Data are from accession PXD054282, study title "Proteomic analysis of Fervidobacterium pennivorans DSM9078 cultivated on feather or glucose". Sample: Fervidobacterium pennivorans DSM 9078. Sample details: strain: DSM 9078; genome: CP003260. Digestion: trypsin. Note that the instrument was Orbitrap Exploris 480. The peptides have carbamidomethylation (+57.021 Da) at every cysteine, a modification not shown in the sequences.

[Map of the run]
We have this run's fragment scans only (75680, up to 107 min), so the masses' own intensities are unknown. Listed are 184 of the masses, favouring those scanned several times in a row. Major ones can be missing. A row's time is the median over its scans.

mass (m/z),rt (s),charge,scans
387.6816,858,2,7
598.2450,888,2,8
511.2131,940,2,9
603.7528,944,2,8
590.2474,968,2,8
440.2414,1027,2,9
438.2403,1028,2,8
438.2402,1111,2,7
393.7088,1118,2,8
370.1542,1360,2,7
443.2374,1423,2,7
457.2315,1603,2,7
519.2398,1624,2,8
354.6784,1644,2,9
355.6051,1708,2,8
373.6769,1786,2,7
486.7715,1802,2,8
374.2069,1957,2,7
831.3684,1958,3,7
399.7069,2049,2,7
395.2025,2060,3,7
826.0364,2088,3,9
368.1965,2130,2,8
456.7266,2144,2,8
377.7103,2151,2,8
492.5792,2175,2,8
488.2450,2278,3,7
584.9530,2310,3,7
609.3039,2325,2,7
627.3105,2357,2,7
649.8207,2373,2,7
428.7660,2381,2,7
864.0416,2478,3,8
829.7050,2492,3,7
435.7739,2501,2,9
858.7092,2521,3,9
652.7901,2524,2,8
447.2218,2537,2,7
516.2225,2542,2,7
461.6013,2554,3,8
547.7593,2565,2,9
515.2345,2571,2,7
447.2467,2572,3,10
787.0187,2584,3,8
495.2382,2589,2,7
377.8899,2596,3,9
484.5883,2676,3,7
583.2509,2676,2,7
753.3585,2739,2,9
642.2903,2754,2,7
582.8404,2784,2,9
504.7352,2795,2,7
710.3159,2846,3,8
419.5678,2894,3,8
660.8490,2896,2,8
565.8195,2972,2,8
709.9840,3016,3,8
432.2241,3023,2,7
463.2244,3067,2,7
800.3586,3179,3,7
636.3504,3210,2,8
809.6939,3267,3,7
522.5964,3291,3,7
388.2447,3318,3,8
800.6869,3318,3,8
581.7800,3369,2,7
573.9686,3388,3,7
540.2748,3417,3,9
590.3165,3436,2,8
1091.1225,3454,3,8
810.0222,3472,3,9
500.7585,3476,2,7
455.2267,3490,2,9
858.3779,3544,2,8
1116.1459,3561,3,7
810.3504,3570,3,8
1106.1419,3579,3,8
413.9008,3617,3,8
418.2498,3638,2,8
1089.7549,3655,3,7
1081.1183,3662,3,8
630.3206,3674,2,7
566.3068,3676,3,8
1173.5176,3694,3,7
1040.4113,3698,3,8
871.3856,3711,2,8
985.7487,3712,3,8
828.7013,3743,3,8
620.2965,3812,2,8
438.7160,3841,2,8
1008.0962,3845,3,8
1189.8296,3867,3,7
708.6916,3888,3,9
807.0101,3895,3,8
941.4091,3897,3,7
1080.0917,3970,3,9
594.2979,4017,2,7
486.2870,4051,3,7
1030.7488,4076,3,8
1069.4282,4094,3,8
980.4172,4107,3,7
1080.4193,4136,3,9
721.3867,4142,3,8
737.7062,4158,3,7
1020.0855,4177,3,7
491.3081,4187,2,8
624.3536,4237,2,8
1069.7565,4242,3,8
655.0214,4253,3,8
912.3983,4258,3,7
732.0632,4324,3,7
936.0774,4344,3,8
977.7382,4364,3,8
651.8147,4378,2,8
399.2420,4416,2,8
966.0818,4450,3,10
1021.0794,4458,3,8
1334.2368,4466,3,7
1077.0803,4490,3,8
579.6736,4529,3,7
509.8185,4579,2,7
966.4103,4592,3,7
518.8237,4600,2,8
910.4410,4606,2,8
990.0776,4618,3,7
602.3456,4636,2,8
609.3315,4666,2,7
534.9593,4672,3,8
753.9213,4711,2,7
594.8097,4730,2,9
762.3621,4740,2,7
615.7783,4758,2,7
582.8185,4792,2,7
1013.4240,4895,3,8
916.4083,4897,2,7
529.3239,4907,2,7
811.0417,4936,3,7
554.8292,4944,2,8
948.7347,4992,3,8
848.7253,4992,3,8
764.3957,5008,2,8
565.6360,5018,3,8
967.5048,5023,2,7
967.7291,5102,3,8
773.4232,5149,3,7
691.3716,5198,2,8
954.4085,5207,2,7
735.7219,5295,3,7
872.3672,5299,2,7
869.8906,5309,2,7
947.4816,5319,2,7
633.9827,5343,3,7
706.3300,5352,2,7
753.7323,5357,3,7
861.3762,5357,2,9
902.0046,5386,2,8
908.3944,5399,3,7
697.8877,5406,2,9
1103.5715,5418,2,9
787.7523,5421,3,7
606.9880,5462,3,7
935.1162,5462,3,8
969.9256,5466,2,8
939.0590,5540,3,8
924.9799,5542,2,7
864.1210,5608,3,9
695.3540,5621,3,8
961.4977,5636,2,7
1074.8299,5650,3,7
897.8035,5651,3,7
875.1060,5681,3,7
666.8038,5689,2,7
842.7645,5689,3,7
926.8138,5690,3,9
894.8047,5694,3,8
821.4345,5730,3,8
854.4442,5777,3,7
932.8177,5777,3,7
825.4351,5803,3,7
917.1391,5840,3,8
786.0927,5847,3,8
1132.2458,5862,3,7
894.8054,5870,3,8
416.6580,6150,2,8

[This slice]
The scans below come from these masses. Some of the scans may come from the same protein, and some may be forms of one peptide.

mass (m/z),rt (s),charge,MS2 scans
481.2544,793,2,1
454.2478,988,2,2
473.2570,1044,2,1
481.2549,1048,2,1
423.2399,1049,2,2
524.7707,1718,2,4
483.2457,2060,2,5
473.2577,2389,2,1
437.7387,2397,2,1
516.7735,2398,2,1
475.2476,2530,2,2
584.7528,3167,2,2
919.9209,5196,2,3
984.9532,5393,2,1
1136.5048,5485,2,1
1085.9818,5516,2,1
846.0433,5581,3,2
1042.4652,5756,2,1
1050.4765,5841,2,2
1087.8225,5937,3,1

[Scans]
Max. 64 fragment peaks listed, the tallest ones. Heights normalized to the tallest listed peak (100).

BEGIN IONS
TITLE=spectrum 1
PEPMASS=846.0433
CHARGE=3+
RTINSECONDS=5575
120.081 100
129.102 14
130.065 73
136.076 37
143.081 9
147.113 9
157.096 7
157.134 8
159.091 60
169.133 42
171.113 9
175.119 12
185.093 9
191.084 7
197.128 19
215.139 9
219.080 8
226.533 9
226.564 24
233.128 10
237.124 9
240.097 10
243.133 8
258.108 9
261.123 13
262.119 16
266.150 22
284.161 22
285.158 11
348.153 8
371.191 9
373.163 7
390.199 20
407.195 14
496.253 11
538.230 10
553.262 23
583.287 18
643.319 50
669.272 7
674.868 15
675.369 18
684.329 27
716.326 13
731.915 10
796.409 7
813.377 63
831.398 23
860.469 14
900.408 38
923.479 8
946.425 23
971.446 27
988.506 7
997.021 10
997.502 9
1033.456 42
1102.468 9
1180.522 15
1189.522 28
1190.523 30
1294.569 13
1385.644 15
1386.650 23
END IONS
Fragment assignments:
175.119 → y1
496.253 → y4
583.287 → y5
684.329 → y6
831.398 → y7
946.425 → y8
1033.456 → y9
1180.522 → y10
1294.569 → y11
669.272 → b6
407.195 → y7-H2O++
348.153 → b3-H2O
237.124 → a2
538.230 → EFNF internal
120.081 → imm F
136.076 → imm Y
Putative peptide: YTTSDTPTVEFNFSDFTSGTYR (90%)
Source protein: Uncharacterized protein (Ferpe_1343, H9UD27)

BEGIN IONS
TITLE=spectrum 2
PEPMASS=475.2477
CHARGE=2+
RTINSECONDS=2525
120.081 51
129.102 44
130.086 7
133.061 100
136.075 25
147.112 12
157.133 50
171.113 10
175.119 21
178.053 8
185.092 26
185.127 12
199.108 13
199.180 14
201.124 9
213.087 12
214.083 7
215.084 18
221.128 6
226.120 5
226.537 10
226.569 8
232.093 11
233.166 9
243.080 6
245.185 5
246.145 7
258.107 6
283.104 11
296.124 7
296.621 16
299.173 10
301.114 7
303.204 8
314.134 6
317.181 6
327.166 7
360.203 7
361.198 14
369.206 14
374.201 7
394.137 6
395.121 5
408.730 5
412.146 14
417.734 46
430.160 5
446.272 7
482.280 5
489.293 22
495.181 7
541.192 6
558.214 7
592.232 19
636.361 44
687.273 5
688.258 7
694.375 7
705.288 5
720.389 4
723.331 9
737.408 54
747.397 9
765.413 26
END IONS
Fragment assignments:
175.119 → y1
361.198 → y2
489.293 → y3
636.361 → y4
737.408 → y5
369.206 → y5++
417.734 → y6++
213.087 → b2
314.134 → b3
720.389 → y5-NH3
360.203 → y5-H2O++
408.730 → y6-H2O++
296.124 → b3-H2O
185.092 → a2
120.081 → imm F
Putative peptide: DPTFKWR (99%)
Source protein: Uncharacterized protein (Ferpe_1343, H9UD27)

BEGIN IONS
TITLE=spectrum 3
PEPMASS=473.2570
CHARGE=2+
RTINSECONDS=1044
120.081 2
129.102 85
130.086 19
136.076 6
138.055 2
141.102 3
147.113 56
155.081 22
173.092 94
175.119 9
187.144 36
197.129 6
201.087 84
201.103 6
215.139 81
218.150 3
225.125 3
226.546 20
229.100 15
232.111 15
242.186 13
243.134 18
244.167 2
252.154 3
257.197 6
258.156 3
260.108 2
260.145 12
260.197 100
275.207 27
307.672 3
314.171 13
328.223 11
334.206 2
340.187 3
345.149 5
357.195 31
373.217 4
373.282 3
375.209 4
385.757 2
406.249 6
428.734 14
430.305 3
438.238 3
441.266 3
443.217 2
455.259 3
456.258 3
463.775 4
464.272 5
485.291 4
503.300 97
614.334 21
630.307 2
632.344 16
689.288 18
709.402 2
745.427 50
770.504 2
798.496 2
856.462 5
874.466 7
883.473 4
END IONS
Fragment assignments:
147.113 → y1
275.207 → y2
406.249 → y3
503.300 → y4
252.154 → y4++
632.344 → y5
745.427 → y6
373.217 → y6++
874.466 → y7
201.087 → b2
314.171 → b3
443.217 → b4
129.102 → y1-H2O
130.086 → y1-NH3
257.197 → y2-H2O
485.291 → y4-H2O
614.334 → y5-H2O
307.672 → y5-H2O++
856.462 → y7-H2O
428.734 → y7-H2O++
173.092 → a2
215.139 → EL-CO internal
225.125 → EL-H2O internal
229.100 → PM internal
243.134 → EL internal
340.187 → LEP internal
357.195 → PMK internal
Putative peptide: AELEPMKK (99%)
Source protein: Uncharacterized protein (Ferpe_1343, H9UD27)

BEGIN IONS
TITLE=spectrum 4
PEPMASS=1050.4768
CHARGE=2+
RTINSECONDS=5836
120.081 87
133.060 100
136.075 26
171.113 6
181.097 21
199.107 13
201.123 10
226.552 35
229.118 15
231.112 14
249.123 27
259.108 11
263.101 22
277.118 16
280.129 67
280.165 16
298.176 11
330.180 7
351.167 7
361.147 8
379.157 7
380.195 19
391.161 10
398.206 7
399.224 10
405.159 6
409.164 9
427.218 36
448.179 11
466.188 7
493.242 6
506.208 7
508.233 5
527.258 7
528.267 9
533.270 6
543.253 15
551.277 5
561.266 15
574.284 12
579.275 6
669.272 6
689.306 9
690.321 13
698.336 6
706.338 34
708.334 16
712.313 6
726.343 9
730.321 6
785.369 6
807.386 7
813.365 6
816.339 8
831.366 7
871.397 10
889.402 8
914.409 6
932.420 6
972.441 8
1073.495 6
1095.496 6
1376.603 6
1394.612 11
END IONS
Fragment assignments:
133.060 → y1
280.129 → y2
409.164 → y3
508.233 → y4
706.338 → y6
807.386 → y7
379.157 → b4
466.188 → b5
579.275 → b6
726.343 → b7
889.402 → b8
1394.612 → b13
263.101 → y2-NH3
391.161 → y3-H2O
689.306 → y6-NH3
361.147 → b4-H2O
448.179 → b5-H2O
561.266 → b6-H2O
708.334 → b7-H2O
871.397 → b8-H2O
972.441 → b9-H2O
1073.495 → b10-H2O
1376.603 → b13-H2O
351.167 → a4
551.277 → a6
171.113 → TP-CO internal
181.097 → TP-H2O internal
199.107 → TP internal
201.123 → SI internal
229.118 → VE internal
249.123 → EF-CO internal
259.108 → EF-H2O internal
277.118 → EF internal
280.165 → PTV-H2O internal
298.176 → PTV internal
399.224 → TPTV internal
405.159 → TTSD internal
427.218 → PTVE internal
574.284 → PTVEF internal
120.081 → imm F
136.075 → imm Y
Putative peptide: AGSYSIFYTTSDTPTVEFN (99%)
Source protein: Uncharacterized protein (Ferpe_1343, H9UD27)

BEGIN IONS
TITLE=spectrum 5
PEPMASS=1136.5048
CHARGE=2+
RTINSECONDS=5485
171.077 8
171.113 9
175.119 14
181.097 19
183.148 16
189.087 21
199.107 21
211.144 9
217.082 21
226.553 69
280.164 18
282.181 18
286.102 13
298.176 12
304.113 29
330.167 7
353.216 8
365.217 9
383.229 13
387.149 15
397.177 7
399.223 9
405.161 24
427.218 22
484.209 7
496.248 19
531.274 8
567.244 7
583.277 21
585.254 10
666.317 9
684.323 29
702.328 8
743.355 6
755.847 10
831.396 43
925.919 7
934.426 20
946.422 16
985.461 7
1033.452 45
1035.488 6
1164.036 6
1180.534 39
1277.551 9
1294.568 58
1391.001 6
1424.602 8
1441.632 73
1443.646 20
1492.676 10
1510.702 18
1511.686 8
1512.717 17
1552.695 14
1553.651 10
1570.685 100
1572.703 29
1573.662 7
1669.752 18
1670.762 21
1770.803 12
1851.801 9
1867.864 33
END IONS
Relative to scan 1, the neutral mass is about 264.11 Da lighter. The peaks in common include scan 1's y4, y5, y6, y7, y8, y9, y10 and y11. Shifted by that mass: scan 1's b6 to 405.161 (b4 here).
Fragment assignments:
175.119 → y1
496.248 → y4
583.277 → y5
684.323 → y6
831.396 → y7
946.422 → y8
1033.452 → y9
1180.534 → y10
1294.568 → y11
1570.685 → y13
1669.752 → y14
1770.803 → y15
1867.864 → y16
934.426 → y16++
189.087 → b2
304.113 → b3
405.161 → b4
702.328 → b7
1441.632 → b13
666.317 → y6-H2O
1277.551 → y11-NH3
1552.695 → y13-H2O
1553.651 → y13-NH3
925.919 → y16-NH3++
171.077 → b2-H2O
286.102 → b3-H2O
387.149 → b4-H2O
484.209 → b5-H2O
585.254 → b6-H2O
1424.602 → b13-NH3
171.113 → TP-CO internal
181.097 → TP-H2O internal
199.107 → TP internal
217.082 → DT internal
280.164 → PTV-H2O internal
298.176 → PTV internal
330.167 → TVE internal
399.223 → TPTV internal
427.218 → PTVE internal
1670.762 → y14 M+1
Putative peptide: TSDTPTVEFNFSDFTSGTYR (99%)
Source protein: Uncharacterized protein (Ferpe_1343, H9UD27)

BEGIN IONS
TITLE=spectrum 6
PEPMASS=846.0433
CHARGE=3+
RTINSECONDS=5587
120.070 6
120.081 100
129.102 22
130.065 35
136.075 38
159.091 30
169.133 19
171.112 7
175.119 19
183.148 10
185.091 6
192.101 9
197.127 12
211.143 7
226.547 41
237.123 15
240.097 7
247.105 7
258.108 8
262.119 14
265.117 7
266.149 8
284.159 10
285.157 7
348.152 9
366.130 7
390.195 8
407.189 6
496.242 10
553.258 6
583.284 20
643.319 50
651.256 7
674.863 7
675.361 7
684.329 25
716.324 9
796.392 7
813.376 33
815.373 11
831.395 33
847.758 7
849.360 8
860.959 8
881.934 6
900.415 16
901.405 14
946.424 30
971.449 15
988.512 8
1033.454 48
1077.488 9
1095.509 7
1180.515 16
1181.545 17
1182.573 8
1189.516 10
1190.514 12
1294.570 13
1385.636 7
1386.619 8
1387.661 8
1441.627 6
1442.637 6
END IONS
The same precursor as scan 1 and at about the same time. Recurring here: scan 1's y1, y5, y6, y7, y8, y9, y10 and y11.
Fragment assignments:
175.119 → y1
583.284 → y5
684.329 → y6
831.395 → y7
946.424 → y8
1033.454 → y9
1180.515 → y10
1294.570 → y11
1441.627 → y12
265.117 → b2
813.376 → y7-H2O
247.105 → b2-H2O
348.152 → b3-H2O
651.256 → b6-H2O
849.360 → b8-H2O
237.123 → a2
262.119 → FN internal
120.081 → imm F
136.075 → imm Y
1442.637 → y12 M+1
Putative peptide: YTTSDTPTVEFNFSDFTSGTYR (99%)
Source protein: Uncharacterized protein (Ferpe_1343, H9UD27)

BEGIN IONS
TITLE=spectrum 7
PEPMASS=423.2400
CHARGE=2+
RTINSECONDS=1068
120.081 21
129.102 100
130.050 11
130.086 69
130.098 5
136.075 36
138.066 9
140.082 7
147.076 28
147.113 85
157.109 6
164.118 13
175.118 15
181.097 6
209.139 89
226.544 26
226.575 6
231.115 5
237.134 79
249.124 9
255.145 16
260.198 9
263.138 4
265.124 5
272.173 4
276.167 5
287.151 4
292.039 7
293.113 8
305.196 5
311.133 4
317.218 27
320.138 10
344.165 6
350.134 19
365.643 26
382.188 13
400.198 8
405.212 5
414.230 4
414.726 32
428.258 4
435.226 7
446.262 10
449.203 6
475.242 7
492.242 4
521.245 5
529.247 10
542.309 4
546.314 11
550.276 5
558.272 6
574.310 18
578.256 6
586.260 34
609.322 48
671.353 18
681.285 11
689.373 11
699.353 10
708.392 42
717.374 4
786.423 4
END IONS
Fragment assignments:
175.118 → y1
272.173 → y2
428.258 → y4
542.309 → y5
689.373 → y6
475.242 → b4
574.310 → b5
671.353 → b6
157.109 → y1-H2O
255.145 → y2-NH3
263.138 → y5-NH3++
287.151 → b2-NH3
546.314 → a5
414.230 → precursor-H2O++
414.726 → precursor-NH3++
120.081 → imm F
Putative peptide: RFNGVPR (90%)
Source protein: Uncharacterized protein (Ferpe_1343, H9UD27)

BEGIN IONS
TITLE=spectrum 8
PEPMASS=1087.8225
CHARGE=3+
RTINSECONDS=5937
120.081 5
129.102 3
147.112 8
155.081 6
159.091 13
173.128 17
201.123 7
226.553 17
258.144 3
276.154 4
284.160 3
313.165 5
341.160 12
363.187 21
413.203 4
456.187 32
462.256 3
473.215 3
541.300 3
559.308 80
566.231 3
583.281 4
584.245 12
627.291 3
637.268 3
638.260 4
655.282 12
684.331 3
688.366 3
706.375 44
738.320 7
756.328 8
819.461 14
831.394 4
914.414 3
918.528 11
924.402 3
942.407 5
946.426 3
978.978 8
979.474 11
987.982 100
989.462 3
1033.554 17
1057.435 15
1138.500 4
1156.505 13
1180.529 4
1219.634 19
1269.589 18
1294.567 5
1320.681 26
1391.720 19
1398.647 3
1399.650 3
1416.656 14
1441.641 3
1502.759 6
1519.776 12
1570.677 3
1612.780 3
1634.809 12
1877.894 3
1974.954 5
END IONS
Relative to scan 1, this peptide measures about 725.34 Da heavier. The peaks in common include scan 1's y5, y6, y7, y8, y10 and y11.
Fragment assignments:
583.281 → y5
684.331 → y6
831.394 → y7
946.426 → y8
1180.529 → y10
1294.567 → y11
1441.641 → y12
1570.677 → y13
1398.647 → y24++
120.081 → imm F
Putative peptide: AGSYSIFYTTSDTPTVEFNFSDFTSGTYR (90%)
Source protein: Uncharacterized protein (Ferpe_1343, H9UD27)
Likely co-fragmented peptide: TVPGWDQATWDVIFPVSEK, charge 2, m/z 1088.04; its peaks: y1 147.112, b2 201.123, y2 276.154, y3 363.187, y4 462.256, y5 559.308, y6 706.375, y7 819.461, y8 918.528, y9 1033.554, y10 1219.634, y11 1320.681, y12 1391.720, y13 1519.776, y14 1634.809, y16 1877.894, y17 1974.954

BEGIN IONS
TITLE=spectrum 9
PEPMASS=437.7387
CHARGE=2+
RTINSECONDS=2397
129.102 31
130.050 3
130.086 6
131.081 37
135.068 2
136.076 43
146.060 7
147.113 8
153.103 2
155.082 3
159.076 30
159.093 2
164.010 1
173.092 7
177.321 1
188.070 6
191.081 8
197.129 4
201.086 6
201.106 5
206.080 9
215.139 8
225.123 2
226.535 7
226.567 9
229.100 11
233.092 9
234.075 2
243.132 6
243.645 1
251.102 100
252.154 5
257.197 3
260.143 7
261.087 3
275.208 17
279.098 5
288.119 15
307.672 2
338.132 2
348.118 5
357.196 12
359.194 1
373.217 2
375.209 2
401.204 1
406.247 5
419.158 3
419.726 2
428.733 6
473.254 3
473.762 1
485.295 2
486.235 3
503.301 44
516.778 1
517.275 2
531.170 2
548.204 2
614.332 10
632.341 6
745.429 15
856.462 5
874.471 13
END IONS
Against scan 3, the neutral mass is about 71.04 Da lighter. Shared peaks include that scan's y1, y2, y3, y4, y4++, y5, y6 and y6++. Moved by the same mass: scan 3's b3 to 243.132 (b2 here).
Fragment assignments:
147.113 → y1
275.208 → y2
406.247 → y3
503.301 → y4
252.154 → y4++
632.341 → y5
745.429 → y6
373.217 → y6++
243.132 → b2
129.102 → y1-H2O
130.086 → y1-NH3
257.197 → y2-H2O
614.332 → y5-H2O
307.672 → y5-H2O++
225.123 → b2-H2O
215.139 → a2
428.733 → precursor-H2O++
874.471 → precursor
357.196 → PMK internal
486.235 → EPMK internal
Putative peptide: ELEPMKK (99%)
Source protein: Uncharacterized protein (Ferpe_1343, H9UD27)

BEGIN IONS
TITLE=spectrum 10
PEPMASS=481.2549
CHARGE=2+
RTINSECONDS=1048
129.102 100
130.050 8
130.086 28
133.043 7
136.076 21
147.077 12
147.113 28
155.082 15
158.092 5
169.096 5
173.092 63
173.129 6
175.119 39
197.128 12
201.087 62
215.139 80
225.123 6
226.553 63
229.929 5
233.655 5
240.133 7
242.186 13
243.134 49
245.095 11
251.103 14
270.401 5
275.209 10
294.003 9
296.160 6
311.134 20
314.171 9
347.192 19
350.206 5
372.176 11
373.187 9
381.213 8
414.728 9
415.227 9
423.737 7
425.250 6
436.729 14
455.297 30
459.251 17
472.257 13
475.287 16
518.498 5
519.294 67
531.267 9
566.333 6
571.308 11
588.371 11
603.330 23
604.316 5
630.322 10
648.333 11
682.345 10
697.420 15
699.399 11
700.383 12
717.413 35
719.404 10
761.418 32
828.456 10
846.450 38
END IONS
Compared with scan 3, the neutral mass is about 16.00 Da heavier. Shared peaks include that scan's b2, b3, y1 and y2. Moved by the same mass, divided by the ion's charge: scan 3's y4 to 519.294, y5 to 648.333, y6 to 761.418, y6++ to 381.213.
Fragment assignments:
147.113 → y1
275.209 → y2
519.294 → y4
648.333 → y5
761.418 → y6
381.213 → y6++
201.087 → b2
314.171 → b3
129.102 → y1-H2O
130.086 → y1-NH3
455.297 → y4-CH4SO
630.322 → y5-H2O
697.420 → y6-CH4SO
436.729 → y7-H2O++
296.160 → b3-H2O
173.092 → a2
372.176 → ELE internal
373.187 → PM(ox)K internal
Putative peptide: AELEPM(ox)KK (98%)
Source protein: Uncharacterized protein (Ferpe_1343, H9UD27)

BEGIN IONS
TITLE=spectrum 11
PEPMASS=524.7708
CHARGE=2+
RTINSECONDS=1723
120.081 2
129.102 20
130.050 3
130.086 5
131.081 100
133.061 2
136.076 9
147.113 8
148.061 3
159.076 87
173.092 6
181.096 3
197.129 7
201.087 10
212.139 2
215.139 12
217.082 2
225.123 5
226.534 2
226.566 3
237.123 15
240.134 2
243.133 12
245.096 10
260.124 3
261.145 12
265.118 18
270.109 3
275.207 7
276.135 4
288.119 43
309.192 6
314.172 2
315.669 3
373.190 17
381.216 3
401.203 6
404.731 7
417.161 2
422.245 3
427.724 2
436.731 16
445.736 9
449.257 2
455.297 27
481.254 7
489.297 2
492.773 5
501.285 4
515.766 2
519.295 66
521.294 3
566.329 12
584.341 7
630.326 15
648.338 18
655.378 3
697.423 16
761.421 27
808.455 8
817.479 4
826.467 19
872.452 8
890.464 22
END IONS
Against scan 10, this peptide measures about 87.03 Da heavier. The peaks in common include that scan's y1, y2, y4, y5, y6 and y6++. Moved by the same mass: scan 10's b2 to 288.119 (b3 here), b3 to 401.203 (b4 here).
Fragment assignments:
147.113 → y1
275.207 → y2
422.245 → y3
519.295 → y4
648.338 → y5
761.421 → y6
381.216 → y6++
890.464 → y7
445.736 → y7++
481.254 → y8++
159.076 → b2
288.119 → b3
401.203 → b4
129.102 → y1-H2O
130.086 → y1-NH3
455.297 → y4-CH4SO
501.285 → y4-H2O
584.341 → y5-CH4SO
630.326 → y5-H2O
315.669 → y5-H2O++
697.423 → y6-CH4SO
826.467 → y7-CH4SO
872.452 → y7-H2O
436.731 → y7-H2O++
449.257 → y8-CH4SO++
270.109 → b3-H2O
131.081 → a2
260.124 → a3
492.773 → precursor-CH4SO++
515.766 → precursor-H2O++
173.092 → AE-CO internal
201.087 → AE internal
215.139 → EL-CO internal
225.123 → EL-H2O internal
243.133 → EL internal
245.096 → PM(ox) internal
276.135 → M(ox)K internal
314.172 → AEL internal
373.190 → PM(ox)K internal
Putative peptide: SAELEPM(ox)KK (99%)
Source protein: Uncharacterized protein (Ferpe_1343, H9UD27)

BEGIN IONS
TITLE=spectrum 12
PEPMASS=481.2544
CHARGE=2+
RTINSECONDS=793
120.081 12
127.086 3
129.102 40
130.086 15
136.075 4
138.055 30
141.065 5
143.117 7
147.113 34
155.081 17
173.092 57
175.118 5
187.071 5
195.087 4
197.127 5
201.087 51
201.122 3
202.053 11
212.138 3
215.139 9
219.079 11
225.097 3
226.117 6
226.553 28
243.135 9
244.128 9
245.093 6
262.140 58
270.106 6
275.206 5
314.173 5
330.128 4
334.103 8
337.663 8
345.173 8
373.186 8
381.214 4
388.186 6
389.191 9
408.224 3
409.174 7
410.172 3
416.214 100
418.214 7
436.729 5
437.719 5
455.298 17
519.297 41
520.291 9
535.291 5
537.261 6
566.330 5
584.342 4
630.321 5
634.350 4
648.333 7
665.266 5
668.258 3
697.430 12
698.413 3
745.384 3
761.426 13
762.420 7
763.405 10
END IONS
The same precursor as scan 10, but 4 min earlier. Shared peaks include scan 10's b2, b3, y1, y2, y4, y5, y6 and y6++.
Fragment assignments:
147.113 → y1
275.206 → y2
519.297 → y4
648.333 → y5
761.426 → y6
381.214 → y6++
201.087 → b2
314.173 → b3
129.102 → y1-H2O
130.086 → y1-NH3
455.298 → y4-CH4SO
584.342 → y5-CH4SO
630.321 → y5-H2O
697.430 → y6-CH4SO
436.729 → y7-H2O++
173.092 → a2
Putative peptide: AELEPM(ox)KK (98%)
Source protein: Uncharacterized protein (Ferpe_1343, H9UD27)

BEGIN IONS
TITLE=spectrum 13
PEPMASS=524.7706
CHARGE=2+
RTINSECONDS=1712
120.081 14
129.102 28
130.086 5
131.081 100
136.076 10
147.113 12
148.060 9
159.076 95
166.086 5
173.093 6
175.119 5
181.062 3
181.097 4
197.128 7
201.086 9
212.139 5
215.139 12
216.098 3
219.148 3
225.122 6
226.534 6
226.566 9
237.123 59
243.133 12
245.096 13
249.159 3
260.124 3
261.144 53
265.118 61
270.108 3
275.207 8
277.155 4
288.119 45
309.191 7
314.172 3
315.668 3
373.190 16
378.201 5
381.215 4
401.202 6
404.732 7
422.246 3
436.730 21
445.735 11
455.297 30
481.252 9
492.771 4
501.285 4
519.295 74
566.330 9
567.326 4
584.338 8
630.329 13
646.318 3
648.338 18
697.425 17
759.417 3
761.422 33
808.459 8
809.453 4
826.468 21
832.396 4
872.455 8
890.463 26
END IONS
Same precursor as scan 11 and at about the same time. Shared peaks include scan 11's y3, y4, y5, y6, y6++, y7, y7++ and y8++.
Fragment assignments:
147.113 → y1
275.207 → y2
422.246 → y3
519.295 → y4
648.338 → y5
761.422 → y6
381.215 → y6++
890.463 → y7
445.735 → y7++
481.252 → y8++
159.076 → b2
288.119 → b3
401.202 → b4
129.102 → y1-H2O
130.086 → y1-NH3
455.297 → y4-CH4SO
501.285 → y4-H2O
584.338 → y5-CH4SO
630.329 → y5-H2O
315.668 → y5-H2O++
697.425 → y6-CH4SO
826.468 → y7-CH4SO
872.455 → y7-H2O
436.730 → y7-H2O++
270.108 → b3-H2O
131.081 → a2
260.124 → a3
492.771 → precursor-CH4SO++
173.093 → AE-CO internal
201.086 → AE internal
215.139 → EL-CO internal
225.122 → EL-H2O internal
243.133 → EL internal
245.096 → PM(ox) internal
314.172 → AEL internal
373.190 → PM(ox)K internal
Putative peptide: SAELEPM(ox)KK (99%)
Source protein: Uncharacterized protein (Ferpe_1343, H9UD27)

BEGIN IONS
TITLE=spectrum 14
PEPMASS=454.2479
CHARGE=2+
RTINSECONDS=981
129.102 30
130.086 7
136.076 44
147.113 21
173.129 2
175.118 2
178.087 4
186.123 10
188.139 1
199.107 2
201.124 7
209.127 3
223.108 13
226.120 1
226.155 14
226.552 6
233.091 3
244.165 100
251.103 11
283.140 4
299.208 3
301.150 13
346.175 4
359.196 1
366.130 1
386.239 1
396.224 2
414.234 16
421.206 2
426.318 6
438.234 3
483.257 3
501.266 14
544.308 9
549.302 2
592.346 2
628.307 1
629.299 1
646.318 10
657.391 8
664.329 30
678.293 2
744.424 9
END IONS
Fragment assignments:
147.113 → y1
244.165 → y2
359.196 → y3
544.308 → y5
657.391 → y6
744.424 → y7
251.103 → b2
421.206 → b4
549.302 → b5
664.329 → b6
129.102 → y1-H2O
130.086 → y1-NH3
226.155 → y2-H2O
233.091 → b2-H2O
346.175 → b3-H2O
646.318 → b6-H2O
223.108 → a2
173.129 → SI-CO internal
186.123 → GK internal
201.124 → SI internal
299.208 → IGK internal
301.150 → GKD internal
386.239 → SIGK internal
414.234 → IGKD internal
136.076 → imm Y
Putative peptide: YSIGKDPK (99%)
Source protein: Uncharacterized protein (Ferpe_1343, H9UD27)

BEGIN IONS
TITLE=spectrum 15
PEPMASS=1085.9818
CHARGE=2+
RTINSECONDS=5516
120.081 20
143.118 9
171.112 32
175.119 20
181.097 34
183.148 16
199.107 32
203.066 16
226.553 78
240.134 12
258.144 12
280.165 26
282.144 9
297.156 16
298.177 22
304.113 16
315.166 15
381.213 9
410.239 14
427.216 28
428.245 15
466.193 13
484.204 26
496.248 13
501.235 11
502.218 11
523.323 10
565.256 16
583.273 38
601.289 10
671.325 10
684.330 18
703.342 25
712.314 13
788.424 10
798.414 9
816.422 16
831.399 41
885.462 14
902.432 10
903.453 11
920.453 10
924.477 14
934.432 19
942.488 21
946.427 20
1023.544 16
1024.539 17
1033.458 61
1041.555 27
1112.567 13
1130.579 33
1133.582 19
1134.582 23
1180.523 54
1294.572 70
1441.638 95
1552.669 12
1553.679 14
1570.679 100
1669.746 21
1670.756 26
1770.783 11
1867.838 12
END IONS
Relative to scan 5, the neutral mass is about 101.05 Da lighter. Shared peaks include scan 5's y9, y10, y11, y13, y14, y15, y16 and y16++. Moved by the same mass: that scan's b3 to 203.066 (b2 here), b4 to 304.113 (b3 here).
Fragment assignments:
175.119 → y1
496.248 → y4
684.330 → y6
831.399 → y7
946.427 → y8
1033.458 → y9
1180.523 → y10
1294.572 → y11
1441.638 → y12
1570.679 → y13
1669.746 → y14
1770.783 → y15
1867.838 → y16
934.432 → y16++
203.066 → b2
304.113 → b3
502.218 → b5
1552.669 → y13-H2O
484.204 → b5-H2O
712.314 → b7-H2O
171.112 → TP-CO internal
181.097 → TP-H2O internal
199.107 → TP internal
280.165 → PTV-H2O internal
298.177 → PTV internal
427.216 → PTVE internal
120.081 → imm F
1553.679 → y13-H2O M+1
1670.756 → y14 M+1
Putative peptide: SDTPTVEFNFSDFTSGTYR (99%)
Source protein: Uncharacterized protein (Ferpe_1343, H9UD27)

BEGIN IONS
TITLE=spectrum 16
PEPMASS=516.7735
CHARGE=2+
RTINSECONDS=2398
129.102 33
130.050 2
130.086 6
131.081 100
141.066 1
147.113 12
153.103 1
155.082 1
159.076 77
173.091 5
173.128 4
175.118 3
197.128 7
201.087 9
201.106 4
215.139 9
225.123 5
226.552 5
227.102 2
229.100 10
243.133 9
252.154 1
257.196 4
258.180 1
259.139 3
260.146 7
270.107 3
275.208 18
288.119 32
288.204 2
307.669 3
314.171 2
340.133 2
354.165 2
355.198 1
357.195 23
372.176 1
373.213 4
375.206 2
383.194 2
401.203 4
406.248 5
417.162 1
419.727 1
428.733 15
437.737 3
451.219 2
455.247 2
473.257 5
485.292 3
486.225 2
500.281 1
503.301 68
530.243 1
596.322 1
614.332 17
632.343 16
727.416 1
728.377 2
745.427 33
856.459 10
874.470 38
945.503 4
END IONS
Compared with scan 13, the neutral mass is about 15.99 Da lighter. Shared peaks include scan 13's b2, b3, b4, y1 and y2. Moved by the same mass, divided by the ion's charge: that scan's y3 to 406.248, y4 to 503.301, y5 to 632.343, y6 to 745.427, y6++ to 373.213.
Fragment assignments:
147.113 → y1
275.208 → y2
406.248 → y3
503.301 → y4
252.154 → y4++
632.343 → y5
745.427 → y6
373.213 → y6++
874.470 → y7
437.737 → y7++
945.503 → y8
473.257 → y8++
159.076 → b2
288.119 → b3
401.203 → b4
530.243 → b5
129.102 → y1-H2O
130.086 → y1-NH3
257.196 → y2-H2O
258.180 → y2-NH3
485.292 → y4-H2O
614.332 → y5-H2O
307.669 → y5-H2O++
727.416 → y6-H2O
856.459 → y7-H2O
428.733 → y7-H2O++
141.066 → b2-H2O
270.107 → b3-H2O
383.194 → b4-H2O
131.081 → a2
173.091 → AE-CO internal
201.087 → AE internal
201.106 → PM-CO internal
215.139 → EL-CO internal
225.123 → EL-H2O internal
227.102 → EP internal
229.100 → PM internal
243.133 → EL internal
314.171 → AEL internal
354.165 → ELE-H2O internal
357.195 → PMK internal
372.176 → ELE internal
Putative peptide: SAELEPMKK (99%)
Source protein: Uncharacterized protein (Ferpe_1343, H9UD27)

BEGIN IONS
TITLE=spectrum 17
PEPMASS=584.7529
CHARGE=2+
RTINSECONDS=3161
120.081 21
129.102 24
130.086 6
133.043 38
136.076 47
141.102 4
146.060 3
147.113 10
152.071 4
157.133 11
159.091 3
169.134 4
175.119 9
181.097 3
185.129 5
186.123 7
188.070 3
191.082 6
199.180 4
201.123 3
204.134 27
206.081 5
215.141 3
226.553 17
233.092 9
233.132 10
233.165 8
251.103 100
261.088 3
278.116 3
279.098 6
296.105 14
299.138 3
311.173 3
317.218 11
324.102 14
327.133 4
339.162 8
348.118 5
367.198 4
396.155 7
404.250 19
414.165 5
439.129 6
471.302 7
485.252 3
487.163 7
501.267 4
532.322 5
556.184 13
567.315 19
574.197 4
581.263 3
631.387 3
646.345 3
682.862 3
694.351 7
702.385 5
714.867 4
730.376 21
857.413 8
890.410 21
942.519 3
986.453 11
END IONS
Fragment assignments:
147.113 → y1
204.134 → y2
317.218 → y3
404.250 → y4
567.315 → y5
730.376 → y6
890.410 → y7
279.098 → b2
439.129 → b3
129.102 → y1-H2O
130.086 → y1-NH3
186.123 → y2-H2O
261.088 → b2-H2O
251.103 → a2
201.123 → SI internal
296.105 → YC-CO internal
299.138 → YY-CO internal
324.102 → YC internal
327.133 → YY internal
396.155 → YYS-H2O internal
414.165 → YYS internal
487.163 → YCY internal
574.197 → CYYS internal
133.043 → imm C(cam)
136.076 → imm Y
Putative peptide: DYCYYSIGK (99%)
Source protein: Uncharacterized protein (Ferpe_1343, H9UD27)

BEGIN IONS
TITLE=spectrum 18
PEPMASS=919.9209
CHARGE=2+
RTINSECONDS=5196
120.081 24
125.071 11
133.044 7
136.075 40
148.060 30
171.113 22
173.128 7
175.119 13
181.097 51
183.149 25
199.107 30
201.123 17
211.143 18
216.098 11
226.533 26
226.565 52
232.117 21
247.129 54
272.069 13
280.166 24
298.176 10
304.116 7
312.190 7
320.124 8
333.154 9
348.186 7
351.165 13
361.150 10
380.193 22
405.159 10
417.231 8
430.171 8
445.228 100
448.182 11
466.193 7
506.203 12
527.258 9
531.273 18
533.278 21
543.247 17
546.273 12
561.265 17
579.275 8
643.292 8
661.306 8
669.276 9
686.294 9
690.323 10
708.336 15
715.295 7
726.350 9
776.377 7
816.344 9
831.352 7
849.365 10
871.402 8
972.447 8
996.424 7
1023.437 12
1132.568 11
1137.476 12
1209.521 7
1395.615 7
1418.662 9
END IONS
Compared with scan 4, the neutral mass is about 261.11 Da lighter. Recurring here: that scan's b5, b6 and b7. Moved by the same mass: scan 4's y4 to 247.129 (y2 here), y6 to 445.228 (y4 here), y7 to 546.273 (y5 here).
Fragment assignments:
148.060 → y1
247.129 → y2
445.228 → y4
546.273 → y5
661.306 → y6
216.098 → b3
466.193 → b5
579.275 → b6
726.350 → b7
643.292 → y6-H2O
361.150 → b4-H2O
448.182 → b5-H2O
561.265 → b6-H2O
708.336 → b7-H2O
871.402 → b8-H2O
972.447 → b9-H2O
280.166 → PTV-H2O internal
298.176 → PTV internal
304.116 → TSD internal
405.159 → TTSD internal
120.081 → imm F
136.075 → imm Y
Putative peptide: AGSYSIFYTTSDTPTVE (99%)
Source protein: Uncharacterized protein (Ferpe_1343, H9UD27)

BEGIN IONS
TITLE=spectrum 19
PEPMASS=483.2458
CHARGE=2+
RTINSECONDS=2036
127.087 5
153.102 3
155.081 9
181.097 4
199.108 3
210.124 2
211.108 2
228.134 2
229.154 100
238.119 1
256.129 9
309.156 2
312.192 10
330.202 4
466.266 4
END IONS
Fragment assignments: no ion series assigned
Putative peptide: none found

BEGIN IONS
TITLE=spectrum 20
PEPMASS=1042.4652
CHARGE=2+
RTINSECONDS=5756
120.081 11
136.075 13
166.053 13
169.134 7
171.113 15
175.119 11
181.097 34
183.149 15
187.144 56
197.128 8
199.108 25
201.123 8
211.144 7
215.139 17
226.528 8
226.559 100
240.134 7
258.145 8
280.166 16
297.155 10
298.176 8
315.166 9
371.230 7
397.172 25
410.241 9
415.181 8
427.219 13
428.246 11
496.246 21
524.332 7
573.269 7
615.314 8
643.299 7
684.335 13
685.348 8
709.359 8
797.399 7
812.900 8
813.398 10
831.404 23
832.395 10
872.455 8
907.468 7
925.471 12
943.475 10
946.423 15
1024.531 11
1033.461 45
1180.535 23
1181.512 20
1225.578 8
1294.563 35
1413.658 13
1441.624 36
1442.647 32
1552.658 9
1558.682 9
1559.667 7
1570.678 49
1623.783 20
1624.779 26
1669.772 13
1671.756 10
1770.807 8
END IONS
Compared with scan 15, the neutral mass is about 87.03 Da lighter. Recurring here: that scan's y8, y9, y10, y11, y12, y13, y14 and y15. Shifted by that mass: scan 15's b5 to 415.181 (b4 here).
Fragment assignments:
175.119 → y1
496.246 → y4
684.335 → y6
831.404 → y7
946.423 → y8
1033.461 → y9
1180.535 → y10
1294.563 → y11
1441.624 → y12
1570.678 → y13
1669.772 → y14
1770.807 → y15
415.181 → b4
643.299 → b6
813.398 → y7-H2O
1552.658 → y13-H2O
397.172 → b4-H2O
280.166 → PTV-H2O internal
298.176 → PTV internal
427.219 → PTVE internal
120.081 → imm F
136.075 → imm Y
Putative peptide: DTPTVEFNFSDFTSGTYR (99%)
Source protein: Uncharacterized protein (Ferpe_1343, H9UD27)

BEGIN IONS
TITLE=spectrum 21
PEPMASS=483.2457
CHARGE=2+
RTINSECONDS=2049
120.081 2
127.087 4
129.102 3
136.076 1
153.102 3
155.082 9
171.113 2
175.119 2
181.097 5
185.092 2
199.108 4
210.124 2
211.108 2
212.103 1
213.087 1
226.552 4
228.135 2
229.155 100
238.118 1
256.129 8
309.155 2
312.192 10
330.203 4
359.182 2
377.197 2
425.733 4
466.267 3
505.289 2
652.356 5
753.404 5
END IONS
Fragment assignments:
175.119 → y1
377.197 → y2
505.289 → y3
652.356 → y4
753.404 → y5
425.733 → y6++
213.087 → b2
359.182 → y2-H2O
185.092 → a2
120.081 → imm F
Putative peptide: DPTFKW(ox)R (40%)
Source protein: Uncharacterized protein (Ferpe_1343, H9UD27), if the peptide is right

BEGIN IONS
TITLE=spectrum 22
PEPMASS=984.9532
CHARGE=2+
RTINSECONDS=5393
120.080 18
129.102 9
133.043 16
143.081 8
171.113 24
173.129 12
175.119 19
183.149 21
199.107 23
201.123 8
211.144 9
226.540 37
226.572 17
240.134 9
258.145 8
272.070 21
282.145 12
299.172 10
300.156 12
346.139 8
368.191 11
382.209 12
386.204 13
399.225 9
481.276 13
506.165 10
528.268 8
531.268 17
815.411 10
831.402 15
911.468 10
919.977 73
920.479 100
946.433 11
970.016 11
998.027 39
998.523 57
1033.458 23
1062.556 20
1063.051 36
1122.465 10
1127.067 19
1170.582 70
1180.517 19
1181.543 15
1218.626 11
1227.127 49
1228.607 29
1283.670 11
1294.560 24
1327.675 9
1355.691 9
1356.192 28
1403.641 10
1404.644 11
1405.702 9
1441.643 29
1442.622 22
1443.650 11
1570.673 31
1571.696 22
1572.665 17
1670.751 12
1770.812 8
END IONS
Against scan 20, the neutral mass is about 115.02 Da lighter. Shared peaks include that scan's y7, y8, y9, y10, y11, y12, y13 and y15. Shifted by that mass: scan 20's b4 to 300.156 (b3 here), b6 to 528.268 (b5 here).
Fragment assignments:
175.119 → y1
831.402 → y7
946.433 → y8
1033.458 → y9
1180.517 → y10
1294.560 → y11
1441.643 → y12
1570.673 → y13
1770.812 → y15
199.107 → b2
300.156 → b3
399.225 → b4
528.268 → b5
282.145 → b3-H2O
171.113 → a2
120.080 → imm F
Putative peptide: TPTVEFNFSDFTSGTYR (99%)
Source protein: Uncharacterized protein (Ferpe_1343, H9UD27)

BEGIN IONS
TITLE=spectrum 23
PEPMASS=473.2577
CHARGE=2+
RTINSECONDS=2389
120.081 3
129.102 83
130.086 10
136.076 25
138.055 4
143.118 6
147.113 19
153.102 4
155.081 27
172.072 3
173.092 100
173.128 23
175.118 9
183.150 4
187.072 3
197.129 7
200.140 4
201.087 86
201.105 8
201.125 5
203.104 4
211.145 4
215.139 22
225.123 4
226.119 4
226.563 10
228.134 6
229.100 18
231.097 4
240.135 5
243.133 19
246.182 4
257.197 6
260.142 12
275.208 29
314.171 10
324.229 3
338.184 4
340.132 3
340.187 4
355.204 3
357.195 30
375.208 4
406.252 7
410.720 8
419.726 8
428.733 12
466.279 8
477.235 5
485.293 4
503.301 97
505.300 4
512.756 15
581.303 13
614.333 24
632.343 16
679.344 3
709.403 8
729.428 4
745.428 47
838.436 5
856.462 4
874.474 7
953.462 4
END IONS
The same precursor as scan 3, but 22 min later. Recurring here: scan 3's b3, y1, y2, y3, y4, y5, y6 and y7.
Fragment assignments:
147.113 → y1
275.208 → y2
406.252 → y3
503.301 → y4
632.343 → y5
745.428 → y6
874.474 → y7
201.087 → b2
314.171 → b3
129.102 → y1-H2O
130.086 → y1-NH3
257.197 → y2-H2O
485.293 → y4-H2O
614.333 → y5-H2O
856.462 → y7-H2O
428.733 → y7-H2O++
173.092 → a2
201.105 → PM-CO internal
215.139 → EL-CO internal
225.123 → EL-H2O internal
229.100 → PM internal
243.133 → EL internal
260.142 → MK internal
340.187 → LEP internal
357.195 → PMK internal
Putative peptide: AELEPMKK (99%)
Source protein: Uncharacterized protein (Ferpe_1343, H9UD27)

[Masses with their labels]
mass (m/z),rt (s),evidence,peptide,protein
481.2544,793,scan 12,AELEPM(ox)KK,Uncharacterized protein (H9UD27)
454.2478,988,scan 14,YSIGKDPK,Uncharacterized protein (H9UD27)
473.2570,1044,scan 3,AELEPMKK,Uncharacterized protein (H9UD27)
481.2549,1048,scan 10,AELEPM(ox)KK,Uncharacterized protein (H9UD27)
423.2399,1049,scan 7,RFNGVPR,Uncharacterized protein (H9UD27)
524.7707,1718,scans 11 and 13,SAELEPM(ox)KK,Uncharacterized protein (H9UD27)
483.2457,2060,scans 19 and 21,DPTFKW(ox)R (only a guess),"Uncharacterized protein (H9UD27), if the peptide is right"
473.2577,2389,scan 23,AELEPMKK,Uncharacterized protein (H9UD27)
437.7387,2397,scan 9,ELEPMKK,Uncharacterized protein (H9UD27)
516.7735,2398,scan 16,SAELEPMKK,Uncharacterized protein (H9UD27)
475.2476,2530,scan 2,DPTFKWR,Uncharacterized protein (H9UD27)
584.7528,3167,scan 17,DYCYYSIGK,Uncharacterized protein (H9UD27)
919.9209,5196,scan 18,AGSYSIFYTTSDTPTVE,Uncharacterized protein (H9UD27)
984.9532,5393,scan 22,TPTVEFNFSDFTSGTYR,Uncharacterized protein (H9UD27)
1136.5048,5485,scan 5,TSDTPTVEFNFSDFTSGTYR,Uncharacterized protein (H9UD27)
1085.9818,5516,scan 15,SDTPTVEFNFSDFTSGTYR,Uncharacterized protein (H9UD27)
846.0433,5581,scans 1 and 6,YTTSDTPTVEFNFSDFTSGTYR,Uncharacterized protein (H9UD27)
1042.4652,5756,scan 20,DTPTVEFNFSDFTSGTYR,Uncharacterized protein (H9UD27)
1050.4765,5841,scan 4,AGSYSIFYTTSDTPTVEFN,Uncharacterized protein (H9UD27)
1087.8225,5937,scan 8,AGSYSIFYTTSDTPTVEFNFSDFTSGTYR,Uncharacterized protein (H9UD27)

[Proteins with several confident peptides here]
- Scans 1, 2, 3, 4, 5, 6, 7, 8, 9, 10, 11, 12, 13, 14, 15, 16, 17, 18, 20, 22 and 23: 15 peptides of Uncharacterized protein (Ferpe_1343, H9UD27). These scans cover residues 608-616, 661-673 and 694-734 of its 804 residues. Scan 21 may belong here too.